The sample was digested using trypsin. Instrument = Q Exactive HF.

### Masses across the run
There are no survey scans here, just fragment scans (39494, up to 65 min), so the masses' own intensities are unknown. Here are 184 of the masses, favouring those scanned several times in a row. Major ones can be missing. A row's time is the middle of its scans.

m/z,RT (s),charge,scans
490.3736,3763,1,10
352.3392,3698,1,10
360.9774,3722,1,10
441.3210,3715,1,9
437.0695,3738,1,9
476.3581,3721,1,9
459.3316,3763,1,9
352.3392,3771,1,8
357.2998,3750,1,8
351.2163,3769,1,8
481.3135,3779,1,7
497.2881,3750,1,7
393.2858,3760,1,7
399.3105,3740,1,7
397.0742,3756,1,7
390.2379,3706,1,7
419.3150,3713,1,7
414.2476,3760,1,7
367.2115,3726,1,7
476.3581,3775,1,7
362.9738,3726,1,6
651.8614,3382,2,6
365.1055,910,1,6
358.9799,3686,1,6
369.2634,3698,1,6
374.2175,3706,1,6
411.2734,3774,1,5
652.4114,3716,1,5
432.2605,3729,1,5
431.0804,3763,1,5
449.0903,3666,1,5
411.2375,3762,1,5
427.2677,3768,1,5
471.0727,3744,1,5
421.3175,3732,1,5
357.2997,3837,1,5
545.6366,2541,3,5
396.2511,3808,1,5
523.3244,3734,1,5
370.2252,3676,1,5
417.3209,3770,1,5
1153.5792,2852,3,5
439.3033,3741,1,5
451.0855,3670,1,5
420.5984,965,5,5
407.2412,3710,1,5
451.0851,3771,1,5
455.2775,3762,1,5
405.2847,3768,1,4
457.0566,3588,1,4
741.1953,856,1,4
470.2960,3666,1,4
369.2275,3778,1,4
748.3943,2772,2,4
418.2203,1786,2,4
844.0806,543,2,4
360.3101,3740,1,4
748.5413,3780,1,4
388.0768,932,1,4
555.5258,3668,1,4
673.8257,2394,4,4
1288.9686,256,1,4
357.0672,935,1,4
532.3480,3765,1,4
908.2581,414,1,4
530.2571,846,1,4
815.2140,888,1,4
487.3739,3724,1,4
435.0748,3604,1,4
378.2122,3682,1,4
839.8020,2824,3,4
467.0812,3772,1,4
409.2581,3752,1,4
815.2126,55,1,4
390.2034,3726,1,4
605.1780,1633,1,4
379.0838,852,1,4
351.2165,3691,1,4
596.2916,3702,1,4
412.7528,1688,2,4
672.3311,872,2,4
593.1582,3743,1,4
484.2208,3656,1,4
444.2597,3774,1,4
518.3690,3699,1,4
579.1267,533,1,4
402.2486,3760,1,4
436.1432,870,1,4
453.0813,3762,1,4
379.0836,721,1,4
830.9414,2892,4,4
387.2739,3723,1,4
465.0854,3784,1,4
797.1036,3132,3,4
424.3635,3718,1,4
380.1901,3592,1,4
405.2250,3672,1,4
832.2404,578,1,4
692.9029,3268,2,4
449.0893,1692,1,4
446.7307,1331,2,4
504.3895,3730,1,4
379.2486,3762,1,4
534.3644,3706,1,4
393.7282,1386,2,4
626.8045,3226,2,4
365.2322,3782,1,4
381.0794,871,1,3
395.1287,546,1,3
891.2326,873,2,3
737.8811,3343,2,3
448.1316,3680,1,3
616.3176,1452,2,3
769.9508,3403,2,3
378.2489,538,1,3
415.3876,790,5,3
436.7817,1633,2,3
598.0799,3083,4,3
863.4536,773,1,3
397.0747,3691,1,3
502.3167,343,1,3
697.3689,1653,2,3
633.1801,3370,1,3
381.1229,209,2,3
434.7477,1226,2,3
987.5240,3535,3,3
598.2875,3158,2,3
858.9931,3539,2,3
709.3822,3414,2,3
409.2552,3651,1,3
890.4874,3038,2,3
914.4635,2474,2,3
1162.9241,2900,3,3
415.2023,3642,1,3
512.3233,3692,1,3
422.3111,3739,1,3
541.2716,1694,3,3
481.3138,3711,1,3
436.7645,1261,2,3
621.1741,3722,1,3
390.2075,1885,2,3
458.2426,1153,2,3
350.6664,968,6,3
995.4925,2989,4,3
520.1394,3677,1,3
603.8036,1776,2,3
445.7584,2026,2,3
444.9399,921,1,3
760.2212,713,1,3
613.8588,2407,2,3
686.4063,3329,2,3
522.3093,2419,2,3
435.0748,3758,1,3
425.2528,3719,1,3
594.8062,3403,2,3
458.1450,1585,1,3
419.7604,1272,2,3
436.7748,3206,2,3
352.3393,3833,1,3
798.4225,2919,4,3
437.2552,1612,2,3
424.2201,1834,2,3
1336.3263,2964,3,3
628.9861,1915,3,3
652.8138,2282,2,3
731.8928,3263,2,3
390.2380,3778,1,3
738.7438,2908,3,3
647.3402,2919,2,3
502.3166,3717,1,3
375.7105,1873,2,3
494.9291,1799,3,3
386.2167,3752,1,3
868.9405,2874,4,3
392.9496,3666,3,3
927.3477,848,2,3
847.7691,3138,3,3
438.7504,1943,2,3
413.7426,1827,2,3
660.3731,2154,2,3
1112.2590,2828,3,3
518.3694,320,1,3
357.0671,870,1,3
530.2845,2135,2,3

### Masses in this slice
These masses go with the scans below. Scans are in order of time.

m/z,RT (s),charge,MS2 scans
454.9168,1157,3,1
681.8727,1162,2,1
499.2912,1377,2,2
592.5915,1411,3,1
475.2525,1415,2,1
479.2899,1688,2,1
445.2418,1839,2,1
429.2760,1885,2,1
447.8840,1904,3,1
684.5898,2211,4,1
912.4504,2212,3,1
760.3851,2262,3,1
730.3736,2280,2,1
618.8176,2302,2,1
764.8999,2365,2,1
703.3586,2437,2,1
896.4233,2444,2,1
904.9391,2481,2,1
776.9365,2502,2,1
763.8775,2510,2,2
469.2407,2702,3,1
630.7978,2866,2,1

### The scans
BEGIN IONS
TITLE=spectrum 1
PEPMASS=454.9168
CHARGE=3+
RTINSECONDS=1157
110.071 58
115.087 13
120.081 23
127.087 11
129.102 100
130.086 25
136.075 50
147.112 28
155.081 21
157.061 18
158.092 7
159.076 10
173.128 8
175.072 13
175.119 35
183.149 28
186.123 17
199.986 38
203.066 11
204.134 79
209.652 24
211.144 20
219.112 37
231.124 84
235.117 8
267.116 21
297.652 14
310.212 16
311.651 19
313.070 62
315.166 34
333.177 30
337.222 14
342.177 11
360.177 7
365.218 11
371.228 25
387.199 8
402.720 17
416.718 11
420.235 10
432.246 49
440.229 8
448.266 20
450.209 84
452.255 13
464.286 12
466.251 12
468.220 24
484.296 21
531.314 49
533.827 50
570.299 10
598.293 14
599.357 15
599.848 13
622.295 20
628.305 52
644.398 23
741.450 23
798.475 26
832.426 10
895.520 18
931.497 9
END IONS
Top hit: SDKHPGPLVVEGK
Reliability: very strong
Assignments: 147.112: y1+ | 204.134: y2+ | 333.177: y3+ | 432.246: y4+ | 531.314: y5+ | 644.398: y6+ | 741.450: y7+ | 371.228: y7++ | 798.475: y8+ | 895.520: y9+ | 448.266: y9++ | 203.066: b2+ | 468.220: b4+ | 622.295: b6+ | 311.651: b6++ | 360.177: b7++ | 832.426: b8+ | 416.718: b8++ | 931.497: b9+ | 466.251: b9++ | 129.102: y1-H2O+ | 130.086: y1-NH3+ | 186.123: y2-H2O+ | 315.166: y3-H2O+ | 450.209: b4-H2O+ | 175.072: a2+ | 127.087: internal-PG-CO | 155.081: internal-PG | 183.149: internal-PL-CO | 211.144: internal-PL | 235.117: internal-HP | 310.212: internal-PLV | 365.218: internal-PGPL | 420.235: internal-KHPG | 464.286: internal-PGPLV | 110.071: immonium H

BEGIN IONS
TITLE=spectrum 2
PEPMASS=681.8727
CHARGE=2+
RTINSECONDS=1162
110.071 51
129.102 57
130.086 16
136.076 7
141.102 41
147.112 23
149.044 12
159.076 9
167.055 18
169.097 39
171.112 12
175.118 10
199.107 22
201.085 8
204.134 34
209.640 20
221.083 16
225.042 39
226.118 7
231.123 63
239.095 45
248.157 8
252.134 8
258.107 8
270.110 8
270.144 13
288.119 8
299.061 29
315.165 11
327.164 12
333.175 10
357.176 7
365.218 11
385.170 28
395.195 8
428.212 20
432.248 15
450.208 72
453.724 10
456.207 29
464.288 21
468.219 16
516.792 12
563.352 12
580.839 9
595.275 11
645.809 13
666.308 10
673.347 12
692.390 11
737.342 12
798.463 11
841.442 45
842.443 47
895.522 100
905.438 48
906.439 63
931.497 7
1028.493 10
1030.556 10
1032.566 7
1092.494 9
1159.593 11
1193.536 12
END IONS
The same neutral mass as scan 1, in a different charge state and at about the same time. Shared peaks include that scan's b4+, b9+, y1+, y2+, y3+, y4+, y8+ and y9+.
Top hit: SDKHPGPLVVEGK
Reliability: very strong
Assignments: 147.112: y1+ | 204.134: y2+ | 333.175: y3+ | 432.248: y4+ | 798.463: y8+ | 895.522: y9+ | 1032.566: y10+ | 516.792: y10++ | 580.839: y11++ | 468.219: b4+ | 931.497: b9+ | 1030.556: b10+ | 1159.593: b11+ | 129.102: y1-H2O+ | 130.086: y1-NH3+ | 315.165: y3-H2O+ | 450.208: b4-H2O+ | 673.347: precursor-NH3++ | 252.134: internal-PGP | 365.218: internal-PGPL | 563.352: internal-PGPLVV | 110.071: immonium H
Apparently also in the isolation window: APTGEPAAAAEM(+15.99)TK (2+, m/z 680.82): 169.097: b2+ | 248.157: y2+ | 270.144: b3+ | 327.164: b4+ | 395.195: y3+ | 456.207: b5+ | 595.275: y5+ | 666.308: y6+ | 737.342: y7+ | 905.438: y9+

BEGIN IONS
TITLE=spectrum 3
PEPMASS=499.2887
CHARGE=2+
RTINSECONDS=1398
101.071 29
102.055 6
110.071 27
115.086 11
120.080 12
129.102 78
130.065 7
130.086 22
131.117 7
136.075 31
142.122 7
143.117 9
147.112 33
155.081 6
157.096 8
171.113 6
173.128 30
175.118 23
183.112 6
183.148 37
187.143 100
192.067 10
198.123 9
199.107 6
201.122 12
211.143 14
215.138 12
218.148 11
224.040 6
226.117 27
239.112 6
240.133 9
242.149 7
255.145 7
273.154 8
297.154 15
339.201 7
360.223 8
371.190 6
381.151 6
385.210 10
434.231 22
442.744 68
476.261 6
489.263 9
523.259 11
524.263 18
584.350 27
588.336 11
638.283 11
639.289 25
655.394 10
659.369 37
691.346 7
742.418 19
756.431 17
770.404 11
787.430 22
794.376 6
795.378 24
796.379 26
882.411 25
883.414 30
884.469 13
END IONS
Top hit: IPQAVEAAAK
Reliability: very strong
Assignments: 147.112: y1+ | 218.148: y2+ | 360.223: y4+ | 489.263: y5+ | 588.336: y6+ | 659.369: y7+ | 787.430: y8+ | 884.469: y9+ | 442.744: y9++ | 211.143: b2+ | 339.201: b3+ | 129.102: y1-H2O+ | 130.086: y1-NH3+ | 201.122: y2-NH3+ | 770.404: y8-NH3+ | 385.210: y8-H2O++ | 434.231: y9-NH3++ | 183.148: a2+ | 297.154: internal-PQA | 371.190: internal-AVEA | 101.071: immonium Q | 102.055: immonium E

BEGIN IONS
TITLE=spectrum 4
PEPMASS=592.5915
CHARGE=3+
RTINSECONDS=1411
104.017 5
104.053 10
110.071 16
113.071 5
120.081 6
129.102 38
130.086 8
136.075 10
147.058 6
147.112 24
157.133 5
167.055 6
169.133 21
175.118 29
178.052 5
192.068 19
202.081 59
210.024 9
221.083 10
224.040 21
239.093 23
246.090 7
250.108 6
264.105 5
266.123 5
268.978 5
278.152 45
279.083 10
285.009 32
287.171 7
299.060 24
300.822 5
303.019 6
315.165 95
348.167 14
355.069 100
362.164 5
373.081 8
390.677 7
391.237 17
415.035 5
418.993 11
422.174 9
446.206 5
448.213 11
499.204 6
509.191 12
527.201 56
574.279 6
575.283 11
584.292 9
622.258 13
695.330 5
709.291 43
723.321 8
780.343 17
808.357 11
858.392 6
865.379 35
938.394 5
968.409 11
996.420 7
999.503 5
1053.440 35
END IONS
Top hit: HGASC[+71.0371]PVGMGVSC[+71.0371]SADR
Reliability: strong
Assignments: 175.118: y1+ | 448.213: y4+ | 622.258: y5+ | 709.291: y6+ | 808.357: y7+ | 865.379: y8+ | 996.420: y9+ | 1053.440: y10+ | 266.123: b3+ | 527.201: b5+ | 264.105: b5++ | 723.321: b7+ | 362.164: b7++ | 780.343: b8+ | 390.677: b8++ | 968.409: b10+ | 509.191: b5-H2O+ | 499.204: a5+ | 695.330: a7+ | 246.090: internal-GMG | 104.053: immonium M | 110.071: immonium H

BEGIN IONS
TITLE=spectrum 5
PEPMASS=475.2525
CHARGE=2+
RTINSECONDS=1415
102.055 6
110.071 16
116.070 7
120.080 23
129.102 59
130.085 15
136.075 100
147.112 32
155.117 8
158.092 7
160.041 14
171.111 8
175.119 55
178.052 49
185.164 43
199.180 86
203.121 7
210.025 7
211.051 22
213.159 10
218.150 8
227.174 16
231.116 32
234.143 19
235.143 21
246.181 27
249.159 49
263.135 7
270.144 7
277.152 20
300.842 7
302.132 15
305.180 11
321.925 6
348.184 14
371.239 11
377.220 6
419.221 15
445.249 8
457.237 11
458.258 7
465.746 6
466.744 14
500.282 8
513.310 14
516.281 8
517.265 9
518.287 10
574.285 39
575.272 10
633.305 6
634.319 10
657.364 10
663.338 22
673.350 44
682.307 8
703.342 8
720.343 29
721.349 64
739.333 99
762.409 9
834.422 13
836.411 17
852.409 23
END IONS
Top hit: IYVGPDASK
Reliability: very strong
Assignments: 147.112: y1+ | 234.143: y2+ | 305.180: y3+ | 517.265: y5+ | 574.285: y6+ | 673.350: y7+ | 836.411: y8+ | 277.152: b2+ | 129.102: y1-H2O+ | 130.085: y1-NH3+ | 249.159: a2+ | 466.744: precursor-NH3++ | 136.075: immonium Y

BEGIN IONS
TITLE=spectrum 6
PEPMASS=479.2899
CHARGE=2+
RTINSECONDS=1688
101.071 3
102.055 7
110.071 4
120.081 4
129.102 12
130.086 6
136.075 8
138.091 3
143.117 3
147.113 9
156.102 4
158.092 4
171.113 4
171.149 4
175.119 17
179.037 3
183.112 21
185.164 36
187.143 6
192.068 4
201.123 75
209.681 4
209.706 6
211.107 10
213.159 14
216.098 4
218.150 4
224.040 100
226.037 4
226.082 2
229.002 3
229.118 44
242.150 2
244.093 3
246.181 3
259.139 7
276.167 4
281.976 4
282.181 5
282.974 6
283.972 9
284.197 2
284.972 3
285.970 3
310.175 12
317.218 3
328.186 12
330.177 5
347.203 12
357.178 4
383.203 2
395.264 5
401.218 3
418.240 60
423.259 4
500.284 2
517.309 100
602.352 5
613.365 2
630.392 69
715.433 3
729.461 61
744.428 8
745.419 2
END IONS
Top hit: EVVIVAATR
Reliability: very strong
Assignments: 175.119: y1+ | 276.167: y2+ | 347.203: y3+ | 418.240: y4+ | 517.309: y5+ | 630.392: y6+ | 729.461: y7+ | 229.118: b2+ | 328.186: b3+ | 158.092: y1-NH3+ | 259.139: y2-NH3+ | 330.177: y3-NH3+ | 401.218: y4-NH3+ | 500.284: y5-NH3+ | 613.365: y6-NH3+ | 211.107: b2-H2O+ | 310.175: b3-H2O+ | 423.259: b4-H2O+ | 102.055: a1+ | 201.123: a2+ | 143.117: internal-VA-CO | 171.113: internal-VA | 185.164: internal-VI-CO | 213.159: internal-VI | 242.150: internal-VAA | 284.197: internal-IVA

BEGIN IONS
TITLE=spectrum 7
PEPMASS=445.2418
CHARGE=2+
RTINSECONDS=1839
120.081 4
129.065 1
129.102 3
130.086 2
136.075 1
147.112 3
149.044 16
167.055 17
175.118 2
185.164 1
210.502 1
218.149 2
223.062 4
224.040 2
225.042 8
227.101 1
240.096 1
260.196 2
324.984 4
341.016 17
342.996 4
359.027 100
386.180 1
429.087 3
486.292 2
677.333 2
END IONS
Top hit: QQFPELK
Reliability: strong
Assignments: 147.112: y1+ | 260.196: y2+ | 486.292: y4+ | 129.102: y1-H2O+ | 130.086: y1-NH3+ | 240.096: b2-NH3+ | 386.180: b3-H2O+ | 120.081: immonium F

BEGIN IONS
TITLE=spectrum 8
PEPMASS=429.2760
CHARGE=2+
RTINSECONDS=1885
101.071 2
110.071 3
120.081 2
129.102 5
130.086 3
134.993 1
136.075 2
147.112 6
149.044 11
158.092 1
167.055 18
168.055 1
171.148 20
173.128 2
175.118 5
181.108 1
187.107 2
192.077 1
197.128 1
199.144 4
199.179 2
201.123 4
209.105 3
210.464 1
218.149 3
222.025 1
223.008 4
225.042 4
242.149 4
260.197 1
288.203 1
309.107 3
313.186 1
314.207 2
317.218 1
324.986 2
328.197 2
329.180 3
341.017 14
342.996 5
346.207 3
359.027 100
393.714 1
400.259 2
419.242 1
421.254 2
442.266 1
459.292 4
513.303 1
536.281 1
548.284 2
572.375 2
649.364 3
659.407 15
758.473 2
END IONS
Top hit: VVSLLQAK
Reliability: very strong
Assignments: 147.112: y1+ | 218.149: y2+ | 346.207: y3+ | 459.292: y4+ | 572.375: y5+ | 659.407: y6+ | 758.473: y7+ | 199.144: b2+ | 129.102: y1-H2O+ | 130.086: y1-NH3+ | 201.123: y2-NH3+ | 328.197: y3-H2O+ | 329.180: y3-NH3+ | 442.266: y4-NH3+ | 171.148: a2+ | 313.186: internal-LQA | 314.207: internal-SLL | 101.071: immonium Q

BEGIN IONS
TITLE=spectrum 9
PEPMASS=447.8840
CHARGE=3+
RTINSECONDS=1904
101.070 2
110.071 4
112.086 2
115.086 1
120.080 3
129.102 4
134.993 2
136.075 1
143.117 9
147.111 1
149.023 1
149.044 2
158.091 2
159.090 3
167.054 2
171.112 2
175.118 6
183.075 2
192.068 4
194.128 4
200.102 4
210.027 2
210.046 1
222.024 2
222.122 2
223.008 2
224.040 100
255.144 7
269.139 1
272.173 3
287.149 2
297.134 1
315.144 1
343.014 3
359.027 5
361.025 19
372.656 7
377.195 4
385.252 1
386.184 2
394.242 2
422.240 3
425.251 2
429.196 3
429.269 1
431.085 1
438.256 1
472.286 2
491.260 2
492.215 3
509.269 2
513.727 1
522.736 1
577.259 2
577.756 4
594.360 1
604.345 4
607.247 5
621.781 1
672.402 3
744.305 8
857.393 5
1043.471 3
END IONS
Top hit: VAQWLHDDAMR
Reliability: very strong
Assignments: 175.118: y1+ | 377.195: y3+ | 492.215: y4+ | 607.247: y5+ | 744.305: y6+ | 372.656: y6++ | 857.393: y7+ | 429.196: y7++ | 1043.471: y8+ | 621.781: y10++ | 171.112: b2+ | 158.091: y1-NH3+ | 513.727: y8-NH3++ | 577.259: y9-H2O++ | 577.756: y9-NH3++ | 143.117: a2+ | 101.070: immonium Q | 110.071: immonium H | 112.086: immonium R-NH3 | 159.090: immonium W

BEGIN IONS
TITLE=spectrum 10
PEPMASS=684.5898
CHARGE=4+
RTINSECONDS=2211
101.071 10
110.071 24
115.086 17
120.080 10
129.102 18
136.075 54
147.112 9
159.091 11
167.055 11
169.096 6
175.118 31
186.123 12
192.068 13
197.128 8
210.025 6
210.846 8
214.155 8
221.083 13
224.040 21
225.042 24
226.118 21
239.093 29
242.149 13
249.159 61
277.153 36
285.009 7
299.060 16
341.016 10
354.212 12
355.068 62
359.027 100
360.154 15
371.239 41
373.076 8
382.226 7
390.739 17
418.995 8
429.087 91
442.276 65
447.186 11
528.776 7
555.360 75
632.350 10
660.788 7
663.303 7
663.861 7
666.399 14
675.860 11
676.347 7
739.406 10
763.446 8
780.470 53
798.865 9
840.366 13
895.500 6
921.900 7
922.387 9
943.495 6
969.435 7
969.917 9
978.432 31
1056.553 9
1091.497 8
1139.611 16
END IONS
Top hit: IYIQNVDHC[+71.0371]NTHSPFDPQIAPVR
Reliability: strong
Assignments: 175.118: y1+ | 371.239: y3+ | 186.123: y3++ | 442.276: y4+ | 555.360: y5+ | 780.470: y7+ | 390.739: y7++ | 895.500: y8+ | 1139.611: y10+ | 277.153: b2+ | 798.865: b13++ | 978.432: b16++ | 354.212: y3-NH3+ | 763.446: y7-NH3+ | 382.226: y7-NH3++ | 969.435: b16-H2O++ | 969.917: b16-NH3++ | 249.159: a2+ | 169.096: internal-AP | 197.128: internal-PV | 214.155: internal-IQ-CO | 226.118: internal-PQ | 242.149: internal-IQ | 360.154: internal-PFD | 447.186: internal-SPFD | 101.071: immonium Q | 110.071: immonium H | 120.080: immonium F | 136.075: immonium Y

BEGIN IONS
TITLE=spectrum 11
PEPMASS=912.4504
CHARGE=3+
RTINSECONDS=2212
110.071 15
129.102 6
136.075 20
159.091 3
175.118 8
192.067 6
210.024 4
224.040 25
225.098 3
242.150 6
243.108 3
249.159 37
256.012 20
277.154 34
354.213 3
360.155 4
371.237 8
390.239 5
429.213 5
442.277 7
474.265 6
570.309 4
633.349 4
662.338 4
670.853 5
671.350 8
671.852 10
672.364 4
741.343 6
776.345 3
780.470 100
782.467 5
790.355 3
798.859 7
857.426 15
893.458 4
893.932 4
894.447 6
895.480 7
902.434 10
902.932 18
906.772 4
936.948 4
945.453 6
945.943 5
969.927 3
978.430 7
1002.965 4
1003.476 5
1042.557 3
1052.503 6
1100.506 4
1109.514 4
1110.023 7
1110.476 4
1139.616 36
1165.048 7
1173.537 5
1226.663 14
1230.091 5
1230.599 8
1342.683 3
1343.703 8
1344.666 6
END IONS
Same neutral mass as scan 10, at another charge and at about the same time. Shared peaks include scan 10's b2+, b13++, b16++, y1+, y3+, y4+, y7+ and y10+.
Top hit: IYIQNVDHC[+71.0371]NTHSPFDPQIAPVR
Reliability: strong
Assignments: 175.118: y1+ | 371.237: y3+ | 442.277: y4+ | 780.470: y7+ | 1042.557: y9+ | 1139.616: y10+ | 570.309: y10++ | 1226.663: y11+ | 945.453: y16++ | 1002.965: y17++ | 1052.503: y18++ | 1109.514: y19++ | 1173.537: y20++ | 1230.091: y21++ | 277.154: b2+ | 390.239: b3+ | 798.859: b13++ | 978.430: b16++ | 354.213: y3-NH3+ | 936.948: y16-NH3++ | 1100.506: y19-H2O++ | 1165.048: y20-NH3++ | 790.355: b13-NH3++ | 969.927: b16-NH3++ | 249.159: a2+ | 906.772: precursor-NH3+++ | 225.098: internal-HS | 242.150: internal-IQ | 243.108: internal-QN | 360.155: internal-PFD | 110.071: immonium H | 136.075: immonium Y | 1003.476: y17++ isotope | 1110.023: y19++ isotope | 1230.599: y21++ isotope

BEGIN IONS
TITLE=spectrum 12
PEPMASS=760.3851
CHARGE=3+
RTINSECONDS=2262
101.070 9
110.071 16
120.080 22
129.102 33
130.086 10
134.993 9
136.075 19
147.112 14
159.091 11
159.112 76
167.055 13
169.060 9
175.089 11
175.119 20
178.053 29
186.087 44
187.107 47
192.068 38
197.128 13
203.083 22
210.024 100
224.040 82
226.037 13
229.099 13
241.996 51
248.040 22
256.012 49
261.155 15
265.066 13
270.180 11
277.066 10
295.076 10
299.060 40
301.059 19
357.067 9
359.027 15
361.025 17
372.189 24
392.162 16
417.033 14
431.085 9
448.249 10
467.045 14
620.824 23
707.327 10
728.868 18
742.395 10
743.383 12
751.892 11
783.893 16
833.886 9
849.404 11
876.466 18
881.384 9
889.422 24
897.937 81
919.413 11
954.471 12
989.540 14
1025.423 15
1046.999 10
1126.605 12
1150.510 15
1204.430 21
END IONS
Top hit: SVGQIPMYYNHLNTGRPFGK
Reliability: very strong
Assignments: 147.112: y1+ | 448.249: y4+ | 876.466: y8+ | 989.540: y9+ | 1126.605: y10+ | 620.824: y11++ | 783.893: y13++ | 849.404: y14++ | 897.937: y15++ | 954.471: y16++ | 1046.999: y18++ | 187.107: b2+ | 372.189: b4+ | 129.102: y1-H2O+ | 130.086: y1-NH3+ | 889.422: y15-NH3++ | 159.112: a2+ | 392.162: internal-PMY | 101.070: immonium Q | 110.071: immonium H | 120.080: immonium F | 136.075: immonium Y

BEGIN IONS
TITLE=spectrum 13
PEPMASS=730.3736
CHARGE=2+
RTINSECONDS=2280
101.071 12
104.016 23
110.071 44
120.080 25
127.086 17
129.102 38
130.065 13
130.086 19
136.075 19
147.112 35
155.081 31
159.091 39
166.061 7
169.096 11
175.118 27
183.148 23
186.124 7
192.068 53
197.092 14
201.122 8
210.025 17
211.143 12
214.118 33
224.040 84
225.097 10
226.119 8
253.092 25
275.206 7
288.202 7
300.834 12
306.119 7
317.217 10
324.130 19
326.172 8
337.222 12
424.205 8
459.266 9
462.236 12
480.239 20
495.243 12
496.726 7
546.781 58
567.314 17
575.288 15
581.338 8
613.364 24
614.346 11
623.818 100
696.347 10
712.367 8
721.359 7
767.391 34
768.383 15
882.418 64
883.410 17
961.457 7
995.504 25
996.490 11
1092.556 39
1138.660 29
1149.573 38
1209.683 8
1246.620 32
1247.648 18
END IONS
Top hit: VNPGPLDAESYGIK
Reliability: very strong
Assignments: 147.112: y1+ | 317.217: y3+ | 567.314: y5+ | 696.347: y6+ | 767.391: y7+ | 882.418: y8+ | 995.504: y9+ | 1092.556: y10+ | 546.781: y10++ | 1149.573: y11+ | 575.288: y11++ | 1246.620: y12+ | 623.818: y12++ | 214.118: b2+ | 129.102: y1-H2O+ | 130.086: y1-NH3+ | 197.092: b2-NH3+ | 186.124: a2+ | 721.359: precursor-H2O++ | 127.086: internal-PG-CO | 155.081: internal-PG | 183.148: internal-PL-CO | 211.143: internal-PL | 326.172: internal-PLD | 136.075: immonium Y

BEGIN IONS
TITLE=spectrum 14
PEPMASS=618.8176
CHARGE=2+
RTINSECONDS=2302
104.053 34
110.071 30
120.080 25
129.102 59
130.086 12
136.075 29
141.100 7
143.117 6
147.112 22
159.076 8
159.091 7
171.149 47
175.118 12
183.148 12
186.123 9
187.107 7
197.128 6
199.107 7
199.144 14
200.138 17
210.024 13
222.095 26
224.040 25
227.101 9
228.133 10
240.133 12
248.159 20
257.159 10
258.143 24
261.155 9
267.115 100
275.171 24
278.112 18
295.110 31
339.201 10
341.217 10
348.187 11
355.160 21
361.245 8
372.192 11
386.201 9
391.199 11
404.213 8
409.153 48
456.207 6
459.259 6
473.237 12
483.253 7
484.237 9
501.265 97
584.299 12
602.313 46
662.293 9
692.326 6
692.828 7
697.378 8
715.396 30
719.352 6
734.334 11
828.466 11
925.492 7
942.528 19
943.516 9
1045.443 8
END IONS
Top hit: MYNLLTPEQK
Reliability: very strong
Assignments: 147.112: y1+ | 275.171: y2+ | 404.213: y3+ | 501.265: y4+ | 602.313: y5+ | 715.396: y6+ | 942.528: y8+ | 295.110: b2+ | 409.153: b3+ | 129.102: y1-H2O+ | 130.086: y1-NH3+ | 257.159: y2-H2O+ | 258.143: y2-NH3+ | 386.201: y3-H2O+ | 483.253: y4-H2O+ | 484.237: y4-NH3+ | 584.299: y5-H2O+ | 925.492: y8-NH3+ | 267.115: a2+ | 199.107: internal-TP | 200.138: internal-NL-CO | 227.101: internal-PE | 228.133: internal-NL | 278.112: internal-YN | 341.217: internal-NLL | 355.160: internal-PEQ | 391.199: internal-YNL | 456.207: internal-TPEQ | 104.053: immonium M | 136.075: immonium Y

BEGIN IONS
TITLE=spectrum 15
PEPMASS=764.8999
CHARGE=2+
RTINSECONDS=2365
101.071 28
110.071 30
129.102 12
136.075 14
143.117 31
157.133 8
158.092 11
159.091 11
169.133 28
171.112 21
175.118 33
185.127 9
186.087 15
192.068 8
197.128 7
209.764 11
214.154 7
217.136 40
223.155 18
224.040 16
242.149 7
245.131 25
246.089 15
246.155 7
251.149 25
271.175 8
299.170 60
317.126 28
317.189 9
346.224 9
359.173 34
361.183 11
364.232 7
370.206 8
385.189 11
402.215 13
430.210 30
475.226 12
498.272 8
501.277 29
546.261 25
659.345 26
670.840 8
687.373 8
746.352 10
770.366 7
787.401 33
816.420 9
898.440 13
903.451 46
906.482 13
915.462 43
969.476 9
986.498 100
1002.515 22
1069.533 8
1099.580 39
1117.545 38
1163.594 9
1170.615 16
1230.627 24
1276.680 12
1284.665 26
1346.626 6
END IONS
Top hit: IMNALAQQLANGER
Reliability: very strong
Assignments: 175.118: y1+ | 361.183: y3+ | 475.226: y4+ | 546.261: y5+ | 659.345: y6+ | 787.401: y7+ | 915.462: y8+ | 986.498: y9+ | 1099.580: y10+ | 1170.615: y11+ | 1284.665: y12+ | 245.131: b2+ | 359.173: b3+ | 430.210: b4+ | 158.092: y1-NH3+ | 898.440: y8-NH3+ | 969.476: y9-NH3+ | 217.136: a2+ | 402.215: a4+ | 157.133: internal-AL-CO | 185.127: internal-AL | 186.087: internal-NA | 214.154: internal-QL-CO | 242.149: internal-QL | 246.089: internal-MN | 299.170: internal-NAL | 317.126: internal-MNA | 370.206: internal-QQL | 101.071: immonium Q

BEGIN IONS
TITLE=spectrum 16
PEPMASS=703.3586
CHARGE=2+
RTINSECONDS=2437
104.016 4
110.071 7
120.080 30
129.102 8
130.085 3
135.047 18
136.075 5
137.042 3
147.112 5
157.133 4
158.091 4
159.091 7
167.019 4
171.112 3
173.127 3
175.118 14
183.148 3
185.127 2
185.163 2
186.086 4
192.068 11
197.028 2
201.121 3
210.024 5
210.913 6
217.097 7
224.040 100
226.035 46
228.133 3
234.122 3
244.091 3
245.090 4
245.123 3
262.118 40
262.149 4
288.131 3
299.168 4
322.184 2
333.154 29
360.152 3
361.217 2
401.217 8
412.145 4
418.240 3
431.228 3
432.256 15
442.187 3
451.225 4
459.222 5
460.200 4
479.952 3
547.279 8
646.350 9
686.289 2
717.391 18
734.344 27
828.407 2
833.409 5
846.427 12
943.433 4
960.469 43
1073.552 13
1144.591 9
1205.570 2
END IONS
Top hit: FNAINEAVDAVSR
Reliability: very strong
Assignments: 175.118: y1+ | 262.149: y2+ | 361.217: y3+ | 432.256: y4+ | 547.279: y5+ | 646.350: y6+ | 717.391: y7+ | 846.427: y8+ | 960.469: y9+ | 1073.552: y10+ | 1144.591: y11+ | 262.118: b2+ | 333.154: b3+ | 158.091: y1-NH3+ | 245.123: y2-NH3+ | 245.090: b2-NH3+ | 234.122: a2+ | 157.133: internal-AI-CO | 171.112: internal-AV | 185.127: internal-AI | 186.086: internal-NA | 228.133: internal-IN | 244.091: internal-NE | 299.168: internal-NAI | 120.080: immonium F

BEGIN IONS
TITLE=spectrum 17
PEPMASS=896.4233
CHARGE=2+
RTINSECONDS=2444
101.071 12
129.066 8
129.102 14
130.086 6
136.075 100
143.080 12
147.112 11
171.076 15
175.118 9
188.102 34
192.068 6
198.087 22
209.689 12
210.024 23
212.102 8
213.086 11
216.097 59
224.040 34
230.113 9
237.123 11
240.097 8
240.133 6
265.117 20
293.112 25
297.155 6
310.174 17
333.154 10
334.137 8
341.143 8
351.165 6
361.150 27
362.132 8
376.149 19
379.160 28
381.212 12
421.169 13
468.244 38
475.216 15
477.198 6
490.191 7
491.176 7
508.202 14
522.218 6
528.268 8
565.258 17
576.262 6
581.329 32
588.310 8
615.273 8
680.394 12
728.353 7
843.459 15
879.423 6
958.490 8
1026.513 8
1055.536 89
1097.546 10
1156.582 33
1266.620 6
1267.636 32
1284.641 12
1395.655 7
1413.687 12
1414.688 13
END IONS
Top hit: NTYEQTPDYVLSAYK
Reliability: very strong
Assignments: 147.112: y1+ | 310.174: y2+ | 381.212: y3+ | 468.244: y4+ | 581.329: y5+ | 680.394: y6+ | 843.459: y7+ | 958.490: y8+ | 1055.536: y9+ | 528.268: y9++ | 1156.582: y10+ | 1284.641: y11+ | 1413.687: y12+ | 216.097: b2+ | 379.160: b3+ | 508.202: b4+ | 129.102: y1-H2O+ | 130.086: y1-NH3+ | 1266.620: y11-H2O+ | 198.087: b2-H2O+ | 361.150: b3-H2O+ | 362.132: b3-NH3+ | 490.191: b4-H2O+ | 491.176: b4-NH3+ | 188.102: a2+ | 351.165: a3+ | 212.102: internal-QT-H2O | 213.086: internal-PD | 230.113: internal-QT | 237.123: internal-TY-CO | 265.117: internal-TY | 293.112: internal-YE | 376.149: internal-PDY | 421.169: internal-YEQ | 475.216: internal-PDYV | 477.198: internal-TPDY | 522.218: internal-TYEQ | 101.071: immonium Q | 136.075: immonium Y | 1414.688: y12+ isotope

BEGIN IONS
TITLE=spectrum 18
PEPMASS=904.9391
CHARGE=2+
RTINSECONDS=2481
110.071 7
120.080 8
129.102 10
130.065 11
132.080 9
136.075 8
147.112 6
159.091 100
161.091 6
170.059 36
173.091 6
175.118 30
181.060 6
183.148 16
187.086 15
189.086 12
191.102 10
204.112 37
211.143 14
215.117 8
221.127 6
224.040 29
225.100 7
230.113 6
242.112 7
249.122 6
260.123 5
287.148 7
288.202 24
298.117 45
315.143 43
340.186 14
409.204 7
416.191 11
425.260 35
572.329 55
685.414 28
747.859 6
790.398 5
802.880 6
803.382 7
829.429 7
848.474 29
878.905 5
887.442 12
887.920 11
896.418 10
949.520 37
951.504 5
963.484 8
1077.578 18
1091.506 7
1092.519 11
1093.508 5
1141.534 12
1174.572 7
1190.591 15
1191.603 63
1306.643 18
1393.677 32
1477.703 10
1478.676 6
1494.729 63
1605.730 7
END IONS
Top hit: WQTSDNQTYIFHLR
Reliability: very strong
Assignments: 175.118: y1+ | 288.202: y2+ | 425.260: y3+ | 572.329: y4+ | 685.414: y5+ | 848.474: y6+ | 949.520: y7+ | 1077.578: y8+ | 1306.643: y10+ | 1393.677: y11+ | 1494.729: y12+ | 747.859: y12++ | 315.143: b2+ | 416.191: b3+ | 1477.703: y12-NH3+ | 803.382: y13-NH3++ | 298.117: b2-NH3+ | 287.148: a2+ | 896.418: precursor-NH3++ | 161.091: internal-TS-CO | 189.086: internal-TS | 230.113: internal-QT | 110.071: immonium H | 120.080: immonium F | 136.075: immonium Y | 159.091: immonium W

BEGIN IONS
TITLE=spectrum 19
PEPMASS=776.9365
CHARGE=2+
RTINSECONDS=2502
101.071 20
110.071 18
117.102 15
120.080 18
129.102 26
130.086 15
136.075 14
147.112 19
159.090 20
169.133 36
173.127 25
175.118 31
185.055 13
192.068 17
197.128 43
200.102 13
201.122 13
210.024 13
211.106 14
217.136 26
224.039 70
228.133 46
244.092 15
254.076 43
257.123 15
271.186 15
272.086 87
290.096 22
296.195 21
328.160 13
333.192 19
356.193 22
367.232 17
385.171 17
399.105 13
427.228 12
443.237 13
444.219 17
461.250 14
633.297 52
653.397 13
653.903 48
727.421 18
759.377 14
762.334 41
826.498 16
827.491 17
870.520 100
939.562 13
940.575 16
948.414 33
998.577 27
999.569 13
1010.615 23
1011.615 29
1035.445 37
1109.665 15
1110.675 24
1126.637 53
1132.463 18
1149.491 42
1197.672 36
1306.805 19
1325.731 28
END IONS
Top hit: VQQAGAQPLLMQIR
Reliability: strong
Assignments: 175.118: y1+ | 870.520: y7+ | 998.577: y8+ | 1126.637: y10+ | 1197.672: y11+ | 1325.731: y12+ | 228.133: b2+ | 356.193: b3+ | 427.228: b4+ | 211.106: b2-NH3+ | 200.102: internal-AGA | 257.123: internal-QAG | 328.160: internal-QQA | 101.071: immonium Q

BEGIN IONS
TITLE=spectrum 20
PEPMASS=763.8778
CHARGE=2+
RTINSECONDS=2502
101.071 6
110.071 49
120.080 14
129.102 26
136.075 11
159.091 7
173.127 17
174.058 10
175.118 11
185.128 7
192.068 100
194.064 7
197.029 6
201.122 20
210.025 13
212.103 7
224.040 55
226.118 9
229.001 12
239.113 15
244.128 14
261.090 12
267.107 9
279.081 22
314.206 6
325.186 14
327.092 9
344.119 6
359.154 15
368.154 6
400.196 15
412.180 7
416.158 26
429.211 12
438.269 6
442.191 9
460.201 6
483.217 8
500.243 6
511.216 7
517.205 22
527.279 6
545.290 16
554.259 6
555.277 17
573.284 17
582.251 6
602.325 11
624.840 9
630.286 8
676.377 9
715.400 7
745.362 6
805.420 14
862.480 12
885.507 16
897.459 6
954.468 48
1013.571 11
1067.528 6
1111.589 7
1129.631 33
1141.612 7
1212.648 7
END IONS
Top hit: KDDTIPNIITHEM
Reliability: very strong
Assignments: 416.158: y3+ | 517.205: y4+ | 630.286: y5+ | 429.211: y7++ | 954.468: y8+ | 244.128: b2+ | 359.154: b3+ | 460.201: b4+ | 573.284: b5+ | 897.459: b8+ | 1111.589: b10+ | 261.090: y2-H2O+ | 226.118: b2-H2O+ | 442.191: b4-H2O+ | 555.277: b5-H2O+ | 545.290: a5+ | 325.186: internal-IPN | 368.154: internal-THE | 438.269: internal-IPNI | 676.377: internal-PNIITH | 110.071: immonium H
Apparently also in the isolation window: TVLAQQGLIANELR (2+, m/z 763.44): 175.118: y1+ | 201.122: b2+ | 314.206: b3+ | 602.325: y5+ | 885.507: y8+ | 1013.571: y9+

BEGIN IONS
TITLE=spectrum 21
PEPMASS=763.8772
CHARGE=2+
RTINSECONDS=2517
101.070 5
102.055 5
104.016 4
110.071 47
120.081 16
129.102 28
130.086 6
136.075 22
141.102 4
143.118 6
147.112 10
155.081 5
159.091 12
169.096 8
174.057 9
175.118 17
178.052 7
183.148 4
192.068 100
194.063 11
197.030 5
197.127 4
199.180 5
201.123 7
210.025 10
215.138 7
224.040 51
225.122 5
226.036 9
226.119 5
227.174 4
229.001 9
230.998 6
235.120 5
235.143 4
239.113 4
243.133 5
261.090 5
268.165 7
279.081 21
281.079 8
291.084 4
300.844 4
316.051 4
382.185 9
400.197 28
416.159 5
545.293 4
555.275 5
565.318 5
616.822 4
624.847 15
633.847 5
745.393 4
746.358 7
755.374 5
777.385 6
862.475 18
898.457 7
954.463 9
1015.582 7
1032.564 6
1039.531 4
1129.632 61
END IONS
Top hit: KDDTIPNIITHEM
Reliability: weak
Assignments: 416.159: y3+ | 954.463: y8+ | 261.090: y2-H2O+ | 226.119: b2-H2O+ | 555.275: b5-H2O+ | 755.374: precursor-NH3++ | 102.055: immonium E | 110.071: immonium H

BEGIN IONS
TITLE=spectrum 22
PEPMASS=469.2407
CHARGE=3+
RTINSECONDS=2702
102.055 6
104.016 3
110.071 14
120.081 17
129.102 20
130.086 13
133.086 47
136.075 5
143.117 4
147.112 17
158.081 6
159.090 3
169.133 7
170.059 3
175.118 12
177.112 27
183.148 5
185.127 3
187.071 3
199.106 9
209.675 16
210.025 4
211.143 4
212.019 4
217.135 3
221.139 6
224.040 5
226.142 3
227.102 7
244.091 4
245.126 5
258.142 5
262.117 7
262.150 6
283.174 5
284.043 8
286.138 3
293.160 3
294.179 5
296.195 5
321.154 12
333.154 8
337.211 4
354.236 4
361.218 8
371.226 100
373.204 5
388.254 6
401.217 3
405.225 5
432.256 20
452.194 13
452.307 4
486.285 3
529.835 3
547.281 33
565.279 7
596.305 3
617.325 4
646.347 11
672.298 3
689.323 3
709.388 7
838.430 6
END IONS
The same neutral mass as scan 16, in a different charge state, but 4 min later. Shared peaks include scan 16's b2+, b3+, y1+, y2+, y3+, y4+, y5+ and y6+.
Top hit: FNAINEAVDAVSR
Reliability: very strong
Assignments: 175.118: y1+ | 262.150: y2+ | 361.218: y3+ | 432.256: y4+ | 547.281: y5+ | 646.347: y6+ | 262.117: b2+ | 333.154: b3+ | 689.323: b6+ | 245.126: y2-NH3+ | 672.298: b6-NH3+ | 258.142: internal-AVS | 286.138: internal-AVD | 102.055: immonium E | 120.081: immonium F

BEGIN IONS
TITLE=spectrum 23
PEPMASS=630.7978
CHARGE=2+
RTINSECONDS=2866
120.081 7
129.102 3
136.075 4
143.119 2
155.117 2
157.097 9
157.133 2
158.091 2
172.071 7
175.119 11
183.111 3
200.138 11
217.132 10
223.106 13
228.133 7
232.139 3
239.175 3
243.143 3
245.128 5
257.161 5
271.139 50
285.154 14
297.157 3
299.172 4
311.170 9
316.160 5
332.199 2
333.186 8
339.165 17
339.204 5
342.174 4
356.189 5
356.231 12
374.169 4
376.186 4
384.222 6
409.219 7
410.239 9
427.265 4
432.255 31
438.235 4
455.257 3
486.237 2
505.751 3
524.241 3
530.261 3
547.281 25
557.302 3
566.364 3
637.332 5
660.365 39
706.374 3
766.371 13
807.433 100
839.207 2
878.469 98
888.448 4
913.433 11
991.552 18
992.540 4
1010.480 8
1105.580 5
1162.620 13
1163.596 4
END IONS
Top hit: SYPFEIDSFR
Reliability: strong
Assignments: 175.119: y1+ | 409.219: y3+ | 524.241: y4+ | 637.332: y5+ | 766.371: y6+ | 913.433: y7+ | 1010.480: y8+ | 505.751: y8++ | 158.091: y1-NH3+ | 223.106: a2+ | 120.081: immonium F | 136.075: immonium Y
Apparently also in the isolation window: VGNLAFLDVTGR (2+, m/z 631.35): 157.097: b2+ | 232.139: y2+ | 271.139: b3+ | 333.186: y3+ | 384.222: b4+ | 432.255: y4+ | 455.257: b5+ | 547.281: y5+ | 660.365: y6+ | 807.433: y7+ | 878.469: y8+ | 991.552: y9+ | 1162.620: y11+

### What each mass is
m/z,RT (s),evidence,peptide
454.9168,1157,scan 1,SDKHPGPLVVEGK
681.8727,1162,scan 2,SDKHPGPLVVEGK
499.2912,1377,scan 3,IPQAVEAAAK
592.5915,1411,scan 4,HGASC[+71.0371]PVGMGVSC[+71.0371]SADR
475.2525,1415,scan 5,IYVGPDASK
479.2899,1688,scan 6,EVVIVAATR
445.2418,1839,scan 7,QQFPELK
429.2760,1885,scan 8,VVSLLQAK
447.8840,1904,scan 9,VAQWLHDDAMR
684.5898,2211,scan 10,IYIQNVDHC[+71.0371]NTHSPFDPQIAPVR
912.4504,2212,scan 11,IYIQNVDHC[+71.0371]NTHSPFDPQIAPVR
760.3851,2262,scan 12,SVGQIPMYYNHLNTGRPFGK
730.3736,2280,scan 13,VNPGPLDAESYGIK
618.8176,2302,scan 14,MYNLLTPEQK
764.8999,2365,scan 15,IMNALAQQLANGER
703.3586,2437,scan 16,FNAINEAVDAVSR
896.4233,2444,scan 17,NTYEQTPDYVLSAYK
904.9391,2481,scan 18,WQTSDNQTYIFHLR
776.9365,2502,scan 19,VQQAGAQPLLMQIR
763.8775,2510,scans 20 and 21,KDDTIPNIITHEM
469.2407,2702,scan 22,FNAINEAVDAVSR
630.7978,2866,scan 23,SYPFEIDSFR